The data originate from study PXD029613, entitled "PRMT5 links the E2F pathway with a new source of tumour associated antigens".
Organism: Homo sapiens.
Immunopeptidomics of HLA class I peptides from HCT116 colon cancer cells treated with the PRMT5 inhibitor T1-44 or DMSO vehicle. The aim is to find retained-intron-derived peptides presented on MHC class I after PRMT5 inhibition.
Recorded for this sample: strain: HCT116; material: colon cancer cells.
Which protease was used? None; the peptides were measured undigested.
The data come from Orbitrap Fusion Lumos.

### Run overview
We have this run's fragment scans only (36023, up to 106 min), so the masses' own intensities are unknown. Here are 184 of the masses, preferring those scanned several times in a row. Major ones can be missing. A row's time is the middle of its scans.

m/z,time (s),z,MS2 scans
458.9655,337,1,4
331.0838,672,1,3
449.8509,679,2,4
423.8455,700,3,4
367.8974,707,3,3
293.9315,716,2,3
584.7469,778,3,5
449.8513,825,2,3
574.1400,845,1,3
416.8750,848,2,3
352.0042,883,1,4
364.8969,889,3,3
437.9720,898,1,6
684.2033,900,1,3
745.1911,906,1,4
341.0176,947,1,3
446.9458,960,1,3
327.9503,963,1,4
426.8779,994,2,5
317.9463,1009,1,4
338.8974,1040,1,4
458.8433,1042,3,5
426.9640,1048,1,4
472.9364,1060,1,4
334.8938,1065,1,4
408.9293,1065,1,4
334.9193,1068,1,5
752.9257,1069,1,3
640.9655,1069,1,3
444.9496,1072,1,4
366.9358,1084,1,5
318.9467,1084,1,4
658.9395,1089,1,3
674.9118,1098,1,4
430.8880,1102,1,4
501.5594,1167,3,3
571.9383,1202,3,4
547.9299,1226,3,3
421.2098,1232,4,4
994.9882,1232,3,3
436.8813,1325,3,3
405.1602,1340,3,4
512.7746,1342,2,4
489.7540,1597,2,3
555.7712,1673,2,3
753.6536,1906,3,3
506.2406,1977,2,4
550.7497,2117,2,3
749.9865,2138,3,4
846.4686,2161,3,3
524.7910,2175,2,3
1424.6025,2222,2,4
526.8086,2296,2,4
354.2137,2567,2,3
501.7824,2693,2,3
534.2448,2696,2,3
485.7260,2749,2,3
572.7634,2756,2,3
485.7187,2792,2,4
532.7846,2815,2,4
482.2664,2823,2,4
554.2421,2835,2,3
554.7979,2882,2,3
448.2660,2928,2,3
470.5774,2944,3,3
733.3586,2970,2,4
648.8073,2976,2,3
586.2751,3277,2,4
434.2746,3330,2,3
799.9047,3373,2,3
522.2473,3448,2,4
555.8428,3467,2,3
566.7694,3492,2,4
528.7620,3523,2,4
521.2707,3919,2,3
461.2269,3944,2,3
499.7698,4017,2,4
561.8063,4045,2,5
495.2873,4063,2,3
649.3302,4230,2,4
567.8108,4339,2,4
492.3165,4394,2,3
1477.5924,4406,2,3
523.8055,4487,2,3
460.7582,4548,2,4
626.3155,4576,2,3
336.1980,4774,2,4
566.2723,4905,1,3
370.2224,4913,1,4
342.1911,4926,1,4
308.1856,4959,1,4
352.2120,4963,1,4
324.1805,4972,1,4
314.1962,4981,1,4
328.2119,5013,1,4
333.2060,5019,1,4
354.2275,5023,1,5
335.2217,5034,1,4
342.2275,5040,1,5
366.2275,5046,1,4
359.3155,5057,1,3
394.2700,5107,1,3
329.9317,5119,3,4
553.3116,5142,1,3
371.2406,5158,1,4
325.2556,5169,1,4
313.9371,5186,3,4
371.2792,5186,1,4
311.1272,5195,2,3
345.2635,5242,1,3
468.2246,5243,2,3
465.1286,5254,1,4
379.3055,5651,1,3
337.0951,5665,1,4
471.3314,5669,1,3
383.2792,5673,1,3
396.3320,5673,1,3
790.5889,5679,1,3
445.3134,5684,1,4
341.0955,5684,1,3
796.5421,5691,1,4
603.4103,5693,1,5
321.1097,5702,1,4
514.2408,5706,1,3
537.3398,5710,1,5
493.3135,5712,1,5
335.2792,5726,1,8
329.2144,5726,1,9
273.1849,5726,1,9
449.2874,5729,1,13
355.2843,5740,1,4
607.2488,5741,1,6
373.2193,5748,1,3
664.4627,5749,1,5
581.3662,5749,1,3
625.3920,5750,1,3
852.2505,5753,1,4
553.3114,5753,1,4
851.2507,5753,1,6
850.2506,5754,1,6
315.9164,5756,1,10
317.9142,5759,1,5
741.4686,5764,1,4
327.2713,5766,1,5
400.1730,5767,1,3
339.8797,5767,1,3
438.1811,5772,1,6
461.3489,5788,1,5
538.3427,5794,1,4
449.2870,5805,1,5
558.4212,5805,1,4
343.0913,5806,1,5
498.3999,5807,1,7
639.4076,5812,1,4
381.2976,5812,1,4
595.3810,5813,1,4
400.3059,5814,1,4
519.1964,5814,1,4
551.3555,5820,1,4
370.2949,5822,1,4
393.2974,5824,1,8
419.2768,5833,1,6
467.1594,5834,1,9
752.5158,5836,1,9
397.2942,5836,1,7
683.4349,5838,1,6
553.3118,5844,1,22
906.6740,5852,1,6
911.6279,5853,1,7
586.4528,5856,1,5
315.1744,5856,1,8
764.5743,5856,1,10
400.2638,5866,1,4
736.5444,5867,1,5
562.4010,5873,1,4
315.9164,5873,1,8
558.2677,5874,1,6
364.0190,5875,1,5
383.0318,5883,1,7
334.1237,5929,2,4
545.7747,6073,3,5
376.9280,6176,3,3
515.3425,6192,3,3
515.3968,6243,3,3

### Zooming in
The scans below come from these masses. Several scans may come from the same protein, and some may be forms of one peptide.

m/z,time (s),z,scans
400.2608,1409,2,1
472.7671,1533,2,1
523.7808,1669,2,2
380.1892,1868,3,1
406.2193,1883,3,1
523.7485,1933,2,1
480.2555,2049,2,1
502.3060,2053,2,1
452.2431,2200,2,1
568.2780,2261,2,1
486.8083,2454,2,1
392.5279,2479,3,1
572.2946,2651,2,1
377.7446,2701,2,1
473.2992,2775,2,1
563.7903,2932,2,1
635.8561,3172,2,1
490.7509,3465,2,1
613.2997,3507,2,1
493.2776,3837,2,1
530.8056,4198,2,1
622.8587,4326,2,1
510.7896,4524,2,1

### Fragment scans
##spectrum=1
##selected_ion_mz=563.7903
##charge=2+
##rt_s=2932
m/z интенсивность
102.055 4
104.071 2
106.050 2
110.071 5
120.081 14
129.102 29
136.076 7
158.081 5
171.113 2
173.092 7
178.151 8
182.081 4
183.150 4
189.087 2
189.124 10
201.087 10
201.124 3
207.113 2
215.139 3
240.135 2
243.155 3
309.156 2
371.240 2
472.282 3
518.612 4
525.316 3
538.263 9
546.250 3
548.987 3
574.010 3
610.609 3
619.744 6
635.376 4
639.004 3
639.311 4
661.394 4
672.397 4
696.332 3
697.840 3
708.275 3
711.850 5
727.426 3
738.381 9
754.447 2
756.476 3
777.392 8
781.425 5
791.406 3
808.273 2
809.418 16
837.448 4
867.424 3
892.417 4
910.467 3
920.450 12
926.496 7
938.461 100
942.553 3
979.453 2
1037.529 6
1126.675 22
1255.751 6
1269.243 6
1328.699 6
Possible sequences:
1. AESIHTGLEVA, secure
Protein: Serine/threonine-protein kinase PLK4 (PLK4, O00444)
Identified fragments: 938.461 = b9, 809.418 = b8, 920.450 = b9-H2O, 189.124 = y2, 201.087 = b2, 538.263 = b5, 926.496 = y9, 173.092 = a2, 1037.529 = b10, 781.425 = a8, 110.071 = imm H, 102.055 = imm E, 639.311 = b6, 910.467 = a9, 696.332 = b7, 201.124 = SI internal, 791.406 = b8-H2O, 171.113 = y2-H2O

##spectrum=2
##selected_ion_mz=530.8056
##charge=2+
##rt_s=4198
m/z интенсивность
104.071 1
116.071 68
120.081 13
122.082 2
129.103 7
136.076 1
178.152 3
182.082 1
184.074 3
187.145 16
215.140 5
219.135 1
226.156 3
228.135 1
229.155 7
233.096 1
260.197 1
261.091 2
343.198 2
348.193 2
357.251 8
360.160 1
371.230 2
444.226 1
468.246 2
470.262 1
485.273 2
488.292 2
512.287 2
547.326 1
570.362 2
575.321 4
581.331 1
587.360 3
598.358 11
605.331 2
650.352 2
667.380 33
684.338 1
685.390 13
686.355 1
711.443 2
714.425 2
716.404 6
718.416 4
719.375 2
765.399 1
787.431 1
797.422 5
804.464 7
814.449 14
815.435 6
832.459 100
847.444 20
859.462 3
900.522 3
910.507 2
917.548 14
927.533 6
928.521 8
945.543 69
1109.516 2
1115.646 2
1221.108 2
Possible sequences:
1. KEINISFIP, secure
Protein: Syntaxin-binding protein 3 (STXBP3, O00186)
Identified fragments: 832.459 = b7, 945.543 = b8, 116.071 = y1, 667.380 = b6-H2O, 814.449 = b7-H2O, 917.548 = a8, 685.390 = b6, 120.081 = imm F, 598.358 = b5, 928.521 = b8-NH3, 804.464 = a7, 229.155 = y2, 927.533 = b8-H2O, 815.435 = b7-NH3, 485.273 = b4, 371.230 = b3, 570.362 = a5, 343.198 = b6++, 468.246 = b4-NH3, 348.193 = ISF internal, 228.135 = IN internal, 470.262 = EINI internal, 581.331 = b5-NH3

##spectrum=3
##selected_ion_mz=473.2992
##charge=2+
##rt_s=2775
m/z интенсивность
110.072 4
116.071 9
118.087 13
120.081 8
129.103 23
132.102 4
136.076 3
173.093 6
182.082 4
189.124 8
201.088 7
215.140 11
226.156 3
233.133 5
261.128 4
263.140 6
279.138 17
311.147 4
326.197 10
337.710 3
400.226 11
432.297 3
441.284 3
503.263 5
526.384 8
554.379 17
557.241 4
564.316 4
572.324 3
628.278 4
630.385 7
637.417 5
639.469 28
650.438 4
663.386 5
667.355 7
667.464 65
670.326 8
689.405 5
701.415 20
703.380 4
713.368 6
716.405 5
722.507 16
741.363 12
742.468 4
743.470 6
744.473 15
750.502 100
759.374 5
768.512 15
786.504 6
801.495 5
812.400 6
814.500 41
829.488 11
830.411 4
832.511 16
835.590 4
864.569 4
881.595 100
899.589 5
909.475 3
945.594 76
Possible sequences:
1. KRGVLLM(+15.99)L, probable
Protein: DNA replication licensing factor MCM6 (MCM6, Q14566)
Identified fragments: 750.502 = b7-CH4SO, 945.594 = p, 667.464 = b6, 814.500 = b7, 639.469 = a6, 554.379 = b5, 279.138 = y2, 215.140 = y2-CH4SO, 526.384 = a5, 786.504 = a7, 261.128 = y2-H2O, 132.102 = y1, 650.438 = b6-NH3

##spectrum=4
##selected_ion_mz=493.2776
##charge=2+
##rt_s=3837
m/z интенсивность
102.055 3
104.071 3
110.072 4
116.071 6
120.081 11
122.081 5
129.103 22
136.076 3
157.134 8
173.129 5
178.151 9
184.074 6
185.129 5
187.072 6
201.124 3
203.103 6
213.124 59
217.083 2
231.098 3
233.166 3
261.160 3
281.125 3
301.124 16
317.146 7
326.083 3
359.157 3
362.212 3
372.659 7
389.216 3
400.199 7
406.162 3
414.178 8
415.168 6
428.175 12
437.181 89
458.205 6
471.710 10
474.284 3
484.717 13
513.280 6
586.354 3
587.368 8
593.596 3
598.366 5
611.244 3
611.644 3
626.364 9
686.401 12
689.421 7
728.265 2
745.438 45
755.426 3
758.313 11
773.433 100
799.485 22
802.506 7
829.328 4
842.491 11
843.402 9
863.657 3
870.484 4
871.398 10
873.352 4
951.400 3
Possible sequences:
1. GELGRLFPP, secure
Protein: Sharpin (SHARPIN, Q9H0F6)
Identified fragments: 773.433 = b7, 213.124 = y2, 745.438 = a7, 799.485 = y7, 686.401 = y6, 120.081 = imm F, 842.491 = a8, 626.364 = b6, 116.071 = y1, 513.280 = b5, 187.072 = b2, 598.366 = a6, 870.484 = b8, 755.426 = b7-H2O, 474.284 = GRLF internal, 102.055 = imm E

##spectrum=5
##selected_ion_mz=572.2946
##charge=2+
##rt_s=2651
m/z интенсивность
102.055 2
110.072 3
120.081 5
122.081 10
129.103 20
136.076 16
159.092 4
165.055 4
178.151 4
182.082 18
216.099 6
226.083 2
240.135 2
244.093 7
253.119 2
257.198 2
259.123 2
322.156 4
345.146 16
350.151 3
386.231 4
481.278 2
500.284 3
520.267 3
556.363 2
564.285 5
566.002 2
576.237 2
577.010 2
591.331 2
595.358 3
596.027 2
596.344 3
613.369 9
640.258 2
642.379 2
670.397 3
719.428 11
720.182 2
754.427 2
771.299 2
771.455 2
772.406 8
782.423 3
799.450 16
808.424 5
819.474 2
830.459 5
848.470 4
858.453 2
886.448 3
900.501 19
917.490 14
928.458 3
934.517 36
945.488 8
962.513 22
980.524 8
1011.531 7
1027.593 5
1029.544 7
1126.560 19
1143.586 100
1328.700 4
Possible sequences:
1. NEKKIWYY, secure
Protein: Nucleosome-remodeling factor subunit BPTF (BPTF, Q12830)
Identified fragments: 1143.586 = p, 934.517 = a7, 962.513 = b7, 900.501 = y6, 182.082 = y1, 136.076 = imm Y, 345.146 = y2, 799.450 = b6, 613.369 = b5, 945.488 = b7-NH3, 772.406 = y5, 1029.544 = y7, 1011.531 = y7-H2O, 244.093 = b2, 216.099 = a2, 159.092 = imm W, 500.284 = b4, 595.358 = b5-H2O, 596.344 = b5-NH3, 782.423 = b6-NH3, 556.363 = KKIW internal, 226.083 = b2-H2O, 591.331 = KIWY internal, 771.455 = a6, 102.055 = imm E

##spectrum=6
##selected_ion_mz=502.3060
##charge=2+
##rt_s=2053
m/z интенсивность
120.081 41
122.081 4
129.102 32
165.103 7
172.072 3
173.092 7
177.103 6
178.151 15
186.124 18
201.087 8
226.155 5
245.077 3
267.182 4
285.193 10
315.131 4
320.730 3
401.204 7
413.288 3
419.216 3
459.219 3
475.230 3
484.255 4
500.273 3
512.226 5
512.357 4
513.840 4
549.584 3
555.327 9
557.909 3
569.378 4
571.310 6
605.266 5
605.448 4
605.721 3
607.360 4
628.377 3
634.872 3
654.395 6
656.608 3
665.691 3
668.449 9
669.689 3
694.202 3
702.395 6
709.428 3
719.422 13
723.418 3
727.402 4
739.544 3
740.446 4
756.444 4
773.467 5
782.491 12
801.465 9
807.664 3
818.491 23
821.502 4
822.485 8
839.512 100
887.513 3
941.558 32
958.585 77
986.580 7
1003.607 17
Possible sequences:
1. GKVKVGVNGF-(-0.98), secure
Protein: Glyceraldehyde-3-phosphate dehydrogenase (GAPDH, P04406)
Identified fragments: 839.512 = b9, 120.081 = imm F, 818.491 = y8, 186.124 = b2, 1003.607 = p, 719.422 = y7, 782.491 = b8, 285.193 = b3, 801.465 = y8-NH3, 668.449 = b7, 822.485 = b9-NH3, 165.103 = y1, 702.395 = y7-NH3, 821.502 = b9-H2O, 267.182 = b3-H2O, 569.378 = b6, 512.357 = b5, 475.230 = y5-NH3, 413.288 = b4, 172.072 = NG internal

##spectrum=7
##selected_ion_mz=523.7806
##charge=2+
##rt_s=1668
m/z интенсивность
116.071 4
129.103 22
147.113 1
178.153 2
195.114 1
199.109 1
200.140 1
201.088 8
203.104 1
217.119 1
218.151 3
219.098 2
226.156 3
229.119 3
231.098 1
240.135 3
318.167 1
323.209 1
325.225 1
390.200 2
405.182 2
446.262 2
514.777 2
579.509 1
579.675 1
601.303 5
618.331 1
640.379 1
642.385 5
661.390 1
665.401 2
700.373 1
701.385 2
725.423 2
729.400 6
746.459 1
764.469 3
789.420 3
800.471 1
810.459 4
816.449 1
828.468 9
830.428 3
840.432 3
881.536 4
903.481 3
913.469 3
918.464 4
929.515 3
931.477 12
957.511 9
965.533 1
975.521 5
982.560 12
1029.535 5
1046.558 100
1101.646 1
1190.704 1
Possible sequences:
1. KEM(+15.99)PVKVEA, secure
Protein: Importin-8 (IPO8, O15397)
Identified fragments: 1046.558 = p, 828.468 = b7, 957.511 = b8, 201.088 = y2-H2O, 729.400 = b6, 642.385 = y6, 601.303 = b5, 810.459 = b7-H2O, 918.464 = y8, 789.420 = y7, 929.515 = a8, 764.469 = b7-CH4SO, 240.135 = b2-H2O, 405.182 = b3, 665.401 = b6-CH4SO, 725.423 = y7-CH4SO, 219.098 = y2, 514.777 = p-H2O++, 446.262 = y4, 800.471 = a7, 318.167 = y3, 325.225 = PVK internal

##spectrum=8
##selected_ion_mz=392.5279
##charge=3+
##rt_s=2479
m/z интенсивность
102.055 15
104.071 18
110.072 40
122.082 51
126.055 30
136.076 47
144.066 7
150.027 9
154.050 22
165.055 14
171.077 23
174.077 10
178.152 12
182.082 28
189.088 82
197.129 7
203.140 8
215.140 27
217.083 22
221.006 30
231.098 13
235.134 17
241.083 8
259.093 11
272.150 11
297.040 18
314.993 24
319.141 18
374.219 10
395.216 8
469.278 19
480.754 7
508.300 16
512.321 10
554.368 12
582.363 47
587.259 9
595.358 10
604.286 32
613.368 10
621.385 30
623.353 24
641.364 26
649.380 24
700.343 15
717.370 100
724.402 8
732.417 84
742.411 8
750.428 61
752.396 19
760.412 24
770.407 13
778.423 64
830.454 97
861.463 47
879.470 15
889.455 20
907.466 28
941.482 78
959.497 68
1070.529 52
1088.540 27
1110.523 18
Possible sequences:
1. SEELLREHY, secure
Protein: Nucleoside diphosphate kinase 3 (NME3, Q13232)
Identified fragments: 717.370 = y5, 830.454 = y6, 189.088 = a2, 941.482 = y7-H2O, 959.497 = y7, 1070.529 = y8-H2O, 136.076 = imm Y, 110.072 = imm H, 604.286 = y4, 182.082 = y1, 1088.540 = y8, 217.083 = b2, 319.141 = y2, 102.055 = imm E, 700.343 = y5-NH3, 231.098 = EE-CO internal, 259.093 = EE internal, 512.321 = ELLR internal, 587.259 = y4-NH3, 241.083 = EE-H2O internal

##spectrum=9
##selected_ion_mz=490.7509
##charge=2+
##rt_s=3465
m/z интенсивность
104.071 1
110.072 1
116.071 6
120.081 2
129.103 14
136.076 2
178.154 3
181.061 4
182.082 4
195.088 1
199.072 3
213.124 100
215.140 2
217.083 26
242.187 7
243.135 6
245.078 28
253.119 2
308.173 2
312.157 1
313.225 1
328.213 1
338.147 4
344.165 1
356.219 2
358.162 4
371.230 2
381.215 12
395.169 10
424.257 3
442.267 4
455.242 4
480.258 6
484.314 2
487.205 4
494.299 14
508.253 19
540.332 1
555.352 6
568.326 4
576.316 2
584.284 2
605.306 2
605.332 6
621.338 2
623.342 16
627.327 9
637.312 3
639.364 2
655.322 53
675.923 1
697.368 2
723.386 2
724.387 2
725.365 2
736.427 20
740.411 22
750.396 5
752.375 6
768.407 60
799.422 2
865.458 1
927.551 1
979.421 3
Possible sequences:
1. DELEIKAY, secure
Protein: Integrator complex subunit 11 (INTS11, Q5TA45)
Identified fragments: 245.078 = b2, 217.083 = a2, 736.427 = y6, 623.342 = y5, 494.299 = y4, 381.215 = y3, 605.332 = y5-H2O, 442.267 = EIKA internal, 358.162 = b3, 487.205 = b4, 182.082 = y1, 356.219 = LEI internal, 136.076 = imm Y, 799.422 = b7, 253.119 = y2, 484.314 = LEIK internal, 371.230 = EIK internal, 313.225 = IKA internal

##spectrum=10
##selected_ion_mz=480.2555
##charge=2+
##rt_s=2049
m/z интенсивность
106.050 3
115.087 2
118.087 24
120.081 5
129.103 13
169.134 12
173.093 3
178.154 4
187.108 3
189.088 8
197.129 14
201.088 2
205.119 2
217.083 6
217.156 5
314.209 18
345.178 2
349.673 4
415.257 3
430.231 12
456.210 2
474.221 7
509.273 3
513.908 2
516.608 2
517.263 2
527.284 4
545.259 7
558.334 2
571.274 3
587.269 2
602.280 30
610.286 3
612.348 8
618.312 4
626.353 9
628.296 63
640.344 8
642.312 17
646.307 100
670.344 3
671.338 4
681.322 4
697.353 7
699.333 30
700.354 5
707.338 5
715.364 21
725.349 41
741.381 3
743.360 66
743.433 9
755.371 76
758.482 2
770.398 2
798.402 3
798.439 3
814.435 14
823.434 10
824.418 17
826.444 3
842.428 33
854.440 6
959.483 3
Possible sequences:
1. SEKEATPVV, secure
Protein: Protein PRRC2C (PRRC2C, Q9Y520)
Identified fragments: 646.307 = b6, 743.360 = b7, 628.296 = b6-H2O, 725.349 = b7-H2O, 842.428 = b8, 118.087 = y1, 715.364 = a7, 314.209 = y3, 824.418 = b8-H2O, 814.435 = a8, 197.129 = PV internal, 169.134 = PV-CO internal, 430.231 = KEAT internal, 743.433 = y7, 189.088 = a2, 545.259 = b5, 474.221 = b4, 217.083 = b2, 217.156 = y2, 618.312 = a6, 415.257 = y4, 173.093 = AT internal, 456.210 = b4-H2O, 201.088 = EA internal, 517.263 = a5, 345.178 = b3

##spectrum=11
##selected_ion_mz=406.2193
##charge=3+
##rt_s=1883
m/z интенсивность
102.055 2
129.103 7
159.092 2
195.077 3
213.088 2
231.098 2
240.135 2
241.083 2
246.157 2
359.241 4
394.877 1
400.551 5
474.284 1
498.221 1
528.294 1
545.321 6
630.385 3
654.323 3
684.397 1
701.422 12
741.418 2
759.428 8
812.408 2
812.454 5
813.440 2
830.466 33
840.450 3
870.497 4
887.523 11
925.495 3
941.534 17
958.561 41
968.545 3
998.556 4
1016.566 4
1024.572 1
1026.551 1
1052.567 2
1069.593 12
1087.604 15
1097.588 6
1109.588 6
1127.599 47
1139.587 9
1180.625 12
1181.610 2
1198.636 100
Possible sequences:
1. EEKERWIRA, secure
Protein: Arf-GAP with GTPase, ANK repeat and PH domain-containing protein 1 (AGAP1, Q9UPQ3) (or a close relative)
Identified fragments: 1127.599 = b8, 958.561 = y7, 830.466 = y6, 941.534 = y7-NH3, 1087.604 = y8, 1069.593 = y8-H2O, 701.422 = y5, 1109.588 = b8-H2O, 545.321 = y4, 812.454 = y6-H2O, 359.241 = y3, 654.323 = b5-H2O, 102.055 = a1, 231.098 = a2, 813.440 = y6-NH3, 241.083 = b2-H2O, 246.157 = y2, 159.092 = imm W, 498.221 = b4-H2O, 528.294 = y4-NH3, 684.397 = y5-NH3

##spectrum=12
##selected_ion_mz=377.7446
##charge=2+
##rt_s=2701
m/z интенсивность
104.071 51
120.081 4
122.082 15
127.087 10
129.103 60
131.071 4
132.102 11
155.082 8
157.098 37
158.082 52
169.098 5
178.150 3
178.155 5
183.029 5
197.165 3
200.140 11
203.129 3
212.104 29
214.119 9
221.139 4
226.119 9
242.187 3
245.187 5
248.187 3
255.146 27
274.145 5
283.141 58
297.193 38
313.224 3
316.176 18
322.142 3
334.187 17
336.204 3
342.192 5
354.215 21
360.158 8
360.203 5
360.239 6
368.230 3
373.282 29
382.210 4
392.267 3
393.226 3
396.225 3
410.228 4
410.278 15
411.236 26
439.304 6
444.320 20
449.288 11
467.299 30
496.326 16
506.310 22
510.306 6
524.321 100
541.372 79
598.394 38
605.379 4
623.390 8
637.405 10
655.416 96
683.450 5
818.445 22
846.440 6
Possible sequences:
1. VGGPAKLL, secure
Protein: Mediator of DNA damage checkpoint protein 1 (MDC1, Q14676)
Identified fragments: 655.416 = y7, 541.372 = y5, 129.103 = a2, 283.141 = GGPA internal, 297.193 = PAK internal, 598.394 = y6, 157.098 = b2, 212.104 = GGP internal, 373.282 = y3, 354.215 = a5, 444.320 = y4, 410.278 = PAKL internal, 132.102 = y1, 214.119 = b3, 226.119 = GPA internal, 623.390 = b7, 510.306 = b6, 245.187 = y2, 605.379 = b7-H2O, 382.210 = b5, 313.224 = AKL internal

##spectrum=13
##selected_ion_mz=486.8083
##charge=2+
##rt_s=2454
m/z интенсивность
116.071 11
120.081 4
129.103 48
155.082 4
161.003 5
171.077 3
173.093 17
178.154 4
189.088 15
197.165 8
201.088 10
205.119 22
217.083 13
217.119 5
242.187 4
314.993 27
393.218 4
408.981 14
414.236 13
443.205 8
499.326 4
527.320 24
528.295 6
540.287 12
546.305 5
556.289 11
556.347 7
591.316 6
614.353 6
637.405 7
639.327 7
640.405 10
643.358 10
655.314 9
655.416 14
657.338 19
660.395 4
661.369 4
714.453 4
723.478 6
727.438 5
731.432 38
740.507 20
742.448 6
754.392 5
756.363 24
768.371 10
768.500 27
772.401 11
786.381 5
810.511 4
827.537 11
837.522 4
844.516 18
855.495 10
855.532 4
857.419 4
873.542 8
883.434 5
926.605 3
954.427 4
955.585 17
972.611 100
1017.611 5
Possible sequences:
1. KIADKVLSV, probable
Protein: Unconventional myosin-VIIa (MYO7A, Q13402)
Identified fragments: 972.611 = p, 731.432 = y7, 768.500 = b7, 205.119 = y2, 740.507 = a7, 844.516 = y8, 655.416 = b6, 414.236 = ADKV internal, 827.537 = a8, 637.405 = b6-H2O, 556.347 = b5, 660.395 = y6, 855.532 = b8, 242.187 = b2, 837.522 = b8-H2O

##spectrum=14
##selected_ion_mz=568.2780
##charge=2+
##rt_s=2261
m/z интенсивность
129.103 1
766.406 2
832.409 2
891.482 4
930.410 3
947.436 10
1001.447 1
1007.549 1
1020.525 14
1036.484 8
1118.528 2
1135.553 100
Possible sequences:
1. DERRFQDAV, secure
Protein: ATP-dependent 6-phosphofructokinase, platelet type (PFKP, Q01813)
Identified fragments: 1135.553 = p, 1020.525 = y8, 947.436 = b7, 891.482 = y7, 930.410 = b7-NH3, 832.409 = b6, 1001.447 = b8-NH3

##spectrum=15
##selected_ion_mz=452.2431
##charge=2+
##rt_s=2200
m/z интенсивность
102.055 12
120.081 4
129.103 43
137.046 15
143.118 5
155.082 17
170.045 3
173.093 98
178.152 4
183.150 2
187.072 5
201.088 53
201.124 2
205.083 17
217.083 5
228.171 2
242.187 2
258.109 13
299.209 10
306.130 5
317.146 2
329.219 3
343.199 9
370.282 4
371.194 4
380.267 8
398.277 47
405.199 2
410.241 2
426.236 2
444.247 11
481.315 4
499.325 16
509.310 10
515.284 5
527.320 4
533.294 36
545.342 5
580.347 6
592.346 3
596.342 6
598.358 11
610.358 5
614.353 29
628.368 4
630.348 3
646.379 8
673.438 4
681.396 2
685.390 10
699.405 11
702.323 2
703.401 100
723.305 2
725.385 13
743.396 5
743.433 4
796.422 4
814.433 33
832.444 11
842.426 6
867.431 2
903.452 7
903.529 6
Possible sequences:
1. AEGIKVTDA, secure
Protein: CDKN2A-interacting protein (CDKN2AIP, Q9NXV6)
Identified fragments: 703.401 = y7, 173.093 = a2, 201.088 = b2, 398.277 = GIKV internal, 533.294 = y5, 814.433 = b8, 205.083 = y2, 258.109 = b3, 102.055 = imm E, 444.247 = KVTD internal, 598.358 = b6, 832.444 = y8, 699.405 = b7, 685.390 = y7-H2O, 299.209 = GIK internal, 343.199 = y7-H2O++, 646.379 = y6, 580.347 = b6-H2O, 217.083 = TD internal, 187.072 = y2-H2O, 306.130 = y3, 515.284 = y5-H2O, 371.194 = b4, 796.422 = b8-H2O, 628.368 = y6-H2O, 329.219 = KVT internal, 681.396 = b7-H2O, 242.187 = IK internal, 201.124 = VT internal, 228.171 = KV internal, 405.199 = y4

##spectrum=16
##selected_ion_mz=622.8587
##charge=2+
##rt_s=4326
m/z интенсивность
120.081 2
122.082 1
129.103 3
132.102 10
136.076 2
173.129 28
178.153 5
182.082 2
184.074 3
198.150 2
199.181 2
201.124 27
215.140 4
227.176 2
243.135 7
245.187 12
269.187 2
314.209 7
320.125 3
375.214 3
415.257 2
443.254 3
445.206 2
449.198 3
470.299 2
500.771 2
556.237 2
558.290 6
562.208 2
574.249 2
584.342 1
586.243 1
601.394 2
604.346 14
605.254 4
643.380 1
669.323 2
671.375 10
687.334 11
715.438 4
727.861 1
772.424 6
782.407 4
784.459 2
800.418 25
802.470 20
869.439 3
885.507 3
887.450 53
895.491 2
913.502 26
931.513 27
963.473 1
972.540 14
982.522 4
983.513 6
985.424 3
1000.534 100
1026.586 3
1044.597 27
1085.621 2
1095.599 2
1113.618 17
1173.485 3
Possible sequences:
1. SLLESNKDLLL, secure
Protein: Amino acid transporter heavy chain SLC3A2 (SLC3A2, P08195)
Identified fragments: 1000.534 = b9, 887.450 = b8, 173.129 = a2, 201.124 = b2, 1044.597 = y9, 931.513 = y8, 913.502 = y8-H2O, 802.470 = y7, 1113.618 = b10, 972.540 = a9, 245.187 = y2, 132.102 = y1, 314.209 = b3, 243.135 = LE internal, 983.513 = b9-NH3, 772.424 = b7, 982.522 = b9-H2O, 715.438 = y6, 215.140 = LE-CO internal, 869.439 = b8-H2O, 1026.586 = y9-H2O, 443.254 = b4, 1095.599 = b10-H2O, 445.206 = SNKD internal, 470.299 = KDLL internal, 784.459 = y7-H2O, 1085.621 = a10, 601.394 = y5, 227.176 = y2-H2O, 415.257 = a4, 500.771 = b9++

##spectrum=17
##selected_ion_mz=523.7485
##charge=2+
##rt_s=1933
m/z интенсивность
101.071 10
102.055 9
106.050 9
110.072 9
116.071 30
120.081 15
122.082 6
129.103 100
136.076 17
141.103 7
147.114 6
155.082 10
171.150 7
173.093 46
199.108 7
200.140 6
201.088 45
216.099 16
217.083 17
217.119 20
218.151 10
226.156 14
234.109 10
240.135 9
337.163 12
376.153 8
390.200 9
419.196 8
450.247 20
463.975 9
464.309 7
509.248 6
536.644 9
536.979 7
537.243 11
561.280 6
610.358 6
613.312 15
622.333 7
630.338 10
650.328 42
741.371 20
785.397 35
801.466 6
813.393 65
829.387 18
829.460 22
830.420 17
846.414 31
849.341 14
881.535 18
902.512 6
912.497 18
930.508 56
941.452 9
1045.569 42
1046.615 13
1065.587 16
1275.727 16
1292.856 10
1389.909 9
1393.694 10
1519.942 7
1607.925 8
Possible sequences:
1. AEAQHLYQS, secure
Protein: Poly(ADP-ribose) glycohydrolase (PARG, Q86W56)
Identified fragments: 813.393 = b7, 173.093 = a2, 201.088 = b2, 650.328 = b6, 785.397 = a7, 846.414 = y7, 450.247 = AQHL internal, 829.387 = y7-NH3, 217.083 = y2-NH3, 136.076 = imm Y, 216.099 = y2-H2O, 337.163 = AQH internal, 537.243 = b5, 234.109 = y2, 101.071 = imm Q, 102.055 = imm E, 110.072 = imm H, 106.050 = y1, 941.452 = b8, 622.333 = a6, 509.248 = a5

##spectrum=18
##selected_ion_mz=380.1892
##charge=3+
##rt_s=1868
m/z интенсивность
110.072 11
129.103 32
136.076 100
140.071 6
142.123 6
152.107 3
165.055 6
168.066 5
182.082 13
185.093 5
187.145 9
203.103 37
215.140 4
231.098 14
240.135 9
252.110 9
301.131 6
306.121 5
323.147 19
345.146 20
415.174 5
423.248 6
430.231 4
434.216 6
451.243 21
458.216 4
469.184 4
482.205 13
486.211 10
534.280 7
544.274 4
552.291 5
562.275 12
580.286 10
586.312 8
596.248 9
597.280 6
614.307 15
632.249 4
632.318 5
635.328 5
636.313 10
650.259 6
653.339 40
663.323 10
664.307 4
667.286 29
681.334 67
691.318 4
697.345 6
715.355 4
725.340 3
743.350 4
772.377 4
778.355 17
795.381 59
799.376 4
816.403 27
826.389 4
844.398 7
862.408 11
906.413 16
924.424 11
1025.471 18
Possible sequences:
1. LTEKANHYY, secure
Protein: Integrator complex subunit 11 (INTS11, Q5TA45)
Identified fragments: 136.076 = imm Y, 795.381 = y6, 667.286 = y5, 451.243 = KANH internal, 345.146 = y2, 323.147 = ANH internal, 1025.471 = y8, 778.355 = y6-NH3, 906.413 = y7-H2O, 182.082 = y1, 482.205 = y3, 110.072 = imm H, 924.424 = y7, 486.211 = ANHY internal, 187.145 = a2, 596.248 = y4, 650.259 = y5-NH3, 415.174 = NHY internal, 430.231 = TEKA internal, 215.140 = b2

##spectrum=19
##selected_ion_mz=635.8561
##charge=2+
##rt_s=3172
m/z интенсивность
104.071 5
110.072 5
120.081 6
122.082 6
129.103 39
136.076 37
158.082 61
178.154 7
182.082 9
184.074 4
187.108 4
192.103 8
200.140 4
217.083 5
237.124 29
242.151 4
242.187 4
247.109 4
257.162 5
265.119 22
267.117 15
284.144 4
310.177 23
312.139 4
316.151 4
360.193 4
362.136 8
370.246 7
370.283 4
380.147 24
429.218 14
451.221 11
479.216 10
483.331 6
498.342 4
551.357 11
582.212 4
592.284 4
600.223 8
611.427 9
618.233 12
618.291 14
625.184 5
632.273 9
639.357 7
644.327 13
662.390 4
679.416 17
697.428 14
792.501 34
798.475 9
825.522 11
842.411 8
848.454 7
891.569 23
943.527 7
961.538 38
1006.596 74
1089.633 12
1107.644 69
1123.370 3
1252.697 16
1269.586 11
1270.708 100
Possible sequences:
1. YTDVLQKIKY, secure
Protein: Epidermal growth factor receptor kinase substrate 8-like protein 1 (EPS8L1, Q8TE68)
Identified fragments: 1270.708 = p, 1006.596 = y8, 1107.644 = y9, 961.538 = b8, 136.076 = imm Y, 792.501 = y6, 237.124 = a2, 380.147 = b3, 891.569 = y7, 310.177 = y2, 265.119 = b2, 679.416 = y5, 1089.633 = b9, 551.357 = y4, 451.221 = a4, 479.216 = b4, 182.082 = y1, 362.136 = b3-H2O, 370.246 = LQK internal, 848.454 = b7, 943.527 = b8-H2O, 483.331 = LQKI internal, 257.162 = QK internal, 217.083 = TD internal, 242.151 = LQ internal, 370.283 = KIK internal, 498.342 = QKIK internal, 662.390 = y5-NH3, 242.187 = KI internal, 247.109 = b2-H2O, 316.151 = TDV internal

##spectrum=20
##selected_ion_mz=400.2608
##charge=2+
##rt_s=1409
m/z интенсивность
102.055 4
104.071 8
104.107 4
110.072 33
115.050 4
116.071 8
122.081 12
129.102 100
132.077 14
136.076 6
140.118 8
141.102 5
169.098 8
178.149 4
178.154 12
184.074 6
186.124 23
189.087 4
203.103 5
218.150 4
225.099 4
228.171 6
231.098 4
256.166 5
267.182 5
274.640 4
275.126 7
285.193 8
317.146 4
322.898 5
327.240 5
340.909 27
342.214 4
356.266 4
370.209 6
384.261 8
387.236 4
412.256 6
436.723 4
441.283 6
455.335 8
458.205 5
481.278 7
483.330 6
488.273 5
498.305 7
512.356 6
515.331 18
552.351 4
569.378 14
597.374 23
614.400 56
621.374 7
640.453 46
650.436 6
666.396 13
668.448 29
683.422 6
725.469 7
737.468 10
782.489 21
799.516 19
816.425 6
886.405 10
Compared with scan 6, this peptide measures about 204.09 Da lighter. The peaks in common include scan 6's b2, b3, b5, b6 and b7. Shifted by that mass: scan 6's y7 to 515.331 (y5 here), y8 to 614.400 (y6 here).
Possible sequences:
1. GKVKVGVN-(-0.98), secure
Protein: Glyceraldehyde-3-phosphate dehydrogenase (GAPDH, P04406)
Identified fragments: 614.400 = y6, 640.453 = a7, 668.448 = b7, 186.124 = b2, 597.374 = y6-NH3, 799.516 = p, 515.331 = y5, 132.077 = y1, 569.378 = b6, 285.193 = b3, 384.261 = VKVG internal, 455.335 = KVKV internal, 169.098 = b2-NH3, 725.469 = y7-NH3, 498.305 = y5-NH3, 650.436 = b7-H2O, 370.209 = y4-NH3, 512.356 = b5, 267.182 = b3-H2O, 256.166 = VGV internal, 327.240 = VKV internal, 356.266 = KVK internal, 552.351 = b6-NH3, 387.236 = y4, 115.050 = y1-NH3

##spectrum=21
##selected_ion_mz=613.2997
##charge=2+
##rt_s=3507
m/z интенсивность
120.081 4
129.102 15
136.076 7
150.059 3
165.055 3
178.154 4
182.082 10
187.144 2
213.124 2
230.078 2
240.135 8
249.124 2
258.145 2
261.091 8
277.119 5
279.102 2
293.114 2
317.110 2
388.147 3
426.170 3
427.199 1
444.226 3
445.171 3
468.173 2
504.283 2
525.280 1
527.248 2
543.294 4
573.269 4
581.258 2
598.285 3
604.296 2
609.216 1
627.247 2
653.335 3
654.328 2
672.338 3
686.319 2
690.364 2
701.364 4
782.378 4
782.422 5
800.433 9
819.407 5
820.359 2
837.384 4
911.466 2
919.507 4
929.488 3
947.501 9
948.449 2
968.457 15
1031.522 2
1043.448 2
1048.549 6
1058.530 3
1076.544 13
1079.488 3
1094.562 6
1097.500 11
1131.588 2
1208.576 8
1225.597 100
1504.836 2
Possible sequences:
1. KEWEKVFEM, secure
Protein: DNA replication licensing factor MCM6 (MCM6, Q14566)
Identified fragments: 1225.597 = p, 968.457 = y7, 1076.544 = b8, 1097.500 = y8, 800.433 = b6, 947.501 = b7, 261.091 = y2-H2O, 240.135 = b2-H2O, 1048.549 = a8, 782.422 = b6-H2O, 919.507 = a7, 120.081 = imm F, 701.364 = b5, 543.294 = WEKV internal, 573.269 = b4, 782.378 = y6, 444.226 = b3, 653.335 = y5, 426.170 = y3, 929.488 = b7-H2O, 150.059 = y1, 1079.488 = y8-H2O, 445.171 = EWE internal, 1058.530 = b8-H2O, 258.145 = b2, 279.102 = y2, 604.296 = p-H2O++, 504.283 = EKVF internal, 427.199 = b3-NH3

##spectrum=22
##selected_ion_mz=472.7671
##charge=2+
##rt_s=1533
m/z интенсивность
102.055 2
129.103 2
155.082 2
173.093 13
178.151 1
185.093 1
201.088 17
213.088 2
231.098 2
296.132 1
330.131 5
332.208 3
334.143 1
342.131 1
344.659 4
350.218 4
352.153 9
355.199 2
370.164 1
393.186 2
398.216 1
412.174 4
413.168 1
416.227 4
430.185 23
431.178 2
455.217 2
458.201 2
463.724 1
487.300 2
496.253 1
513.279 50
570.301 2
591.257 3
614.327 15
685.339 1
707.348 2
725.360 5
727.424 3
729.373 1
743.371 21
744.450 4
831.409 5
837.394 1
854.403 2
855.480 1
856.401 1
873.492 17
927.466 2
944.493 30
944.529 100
Possible sequences:
1. AETRKRSP, favoured
Protein: Unconventional myosin-VIIa (MYO7A, Q13402), if the peptide is right
Identified fragments: 944.529 = p, 201.088 = b2, 873.492 = y7, 173.093 = a2, 744.450 = y6, 727.424 = y6-NH3, 487.300 = y4, 102.055 = imm E, 855.480 = y7-H2O, 185.093 = y2-H2O
Likely also present: AEETPGSRP (2+), giving 330.131 = b3, 416.227 = y4, 431.178 = b4, 513.279 = y5, 614.327 = y6, 743.371 = y7

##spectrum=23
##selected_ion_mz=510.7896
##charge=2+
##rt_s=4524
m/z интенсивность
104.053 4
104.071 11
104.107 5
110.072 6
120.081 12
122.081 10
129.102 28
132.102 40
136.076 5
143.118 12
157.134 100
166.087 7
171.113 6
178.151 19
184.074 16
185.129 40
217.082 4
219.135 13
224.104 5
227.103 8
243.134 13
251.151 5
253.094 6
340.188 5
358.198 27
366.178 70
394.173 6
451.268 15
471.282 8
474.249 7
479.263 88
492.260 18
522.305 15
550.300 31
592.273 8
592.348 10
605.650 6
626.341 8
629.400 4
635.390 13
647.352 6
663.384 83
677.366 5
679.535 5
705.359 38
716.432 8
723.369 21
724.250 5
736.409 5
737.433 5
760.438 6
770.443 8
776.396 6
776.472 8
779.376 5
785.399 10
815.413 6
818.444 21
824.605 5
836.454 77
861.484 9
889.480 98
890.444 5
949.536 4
Possible sequences:
1. ALIDHLPEI, secure
Protein: Serine/threonine-protein phosphatase 4 regulatory subunit 4 (PPP4R4, Q6NUP7)
Identified fragments: 157.134 = a2, 889.480 = b8, 479.263 = LIDH internal, 663.384 = b6, 836.454 = y7, 366.178 = IDH internal, 185.129 = b2, 132.102 = y1, 705.359 = y6-H2O, 550.300 = b5, 358.198 = y3, 818.444 = y7-H2O, 723.369 = y6, 522.305 = a5, 635.390 = a6, 243.134 = y2-H2O, 861.484 = a8, 471.282 = y4, 227.103 = PE internal, 253.094 = DH internal, 760.438 = b7, 110.072 = imm H, 251.151 = HL internal, 340.188 = y3-H2O, 949.536 = y8

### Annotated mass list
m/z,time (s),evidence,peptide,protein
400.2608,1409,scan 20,GKVKVGVN-(-0.98),GAPDH
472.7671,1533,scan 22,AETRKRSP (uncertain),"MYO7A, if the peptide is right"
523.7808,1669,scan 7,KEM(+15.99)PVKVEA,IPO8
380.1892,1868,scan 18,LTEKANHYY,INTS11
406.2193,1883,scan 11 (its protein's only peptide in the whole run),EEKERWIRA,AGAP1 (or a close relative) (rests on one peptide)
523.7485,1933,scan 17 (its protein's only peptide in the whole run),AEAQHLYQS,PARG (rests on one peptide)
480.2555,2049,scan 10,SEKEATPVV,PRRC2C
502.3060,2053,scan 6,GKVKVGVNGF-(-0.98),GAPDH
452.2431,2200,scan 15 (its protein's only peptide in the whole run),AEGIKVTDA,CDKN2AIP (rests on one peptide)
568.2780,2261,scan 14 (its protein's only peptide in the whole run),DERRFQDAV,PFKP (rests on one peptide)
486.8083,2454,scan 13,KIADKVLSV,MYO7A
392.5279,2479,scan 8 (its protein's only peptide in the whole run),SEELLREHY,NME3 (rests on one peptide)
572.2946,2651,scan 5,NEKKIWYY,BPTF
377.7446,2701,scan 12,VGGPAKLL,MDC1
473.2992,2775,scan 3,KRGVLLM(+15.99)L,MCM6
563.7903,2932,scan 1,AESIHTGLEVA,PLK4
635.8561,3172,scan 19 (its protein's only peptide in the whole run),YTDVLQKIKY,EPS8L1 (rests on one peptide)
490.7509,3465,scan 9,DELEIKAY,INTS11
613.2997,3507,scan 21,KEWEKVFEM,MCM6
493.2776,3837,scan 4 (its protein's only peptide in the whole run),GELGRLFPP,SHARPIN (rests on one peptide)
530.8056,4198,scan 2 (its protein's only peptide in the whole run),KEINISFIP,STXBP3 (rests on one peptide)
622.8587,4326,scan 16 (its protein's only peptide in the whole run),SLLESNKDLLL,SLC3A2 (rests on one peptide)
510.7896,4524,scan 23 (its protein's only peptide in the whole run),ALIDHLPEI,PPP4R4 (rests on one peptide)

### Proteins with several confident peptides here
- Scans 3 and 21: 2 peptides of DNA replication licensing factor MCM6 (MCM6, Q14566). These scans cover residues 332-340 and 365-372 of its 821 residues.
- Scans 6 and 20: 2 peptides of Glyceraldehyde-3-phosphate dehydrogenase (GAPDH, P04406). These scans cover residues 2-11 of its 335 residues.
- Scans 9 and 18: 2 peptides of Integrator complex subunit 11 (INTS11, Q5TA45). These scans cover residues 146-153 and 271-279 of its 600 residues.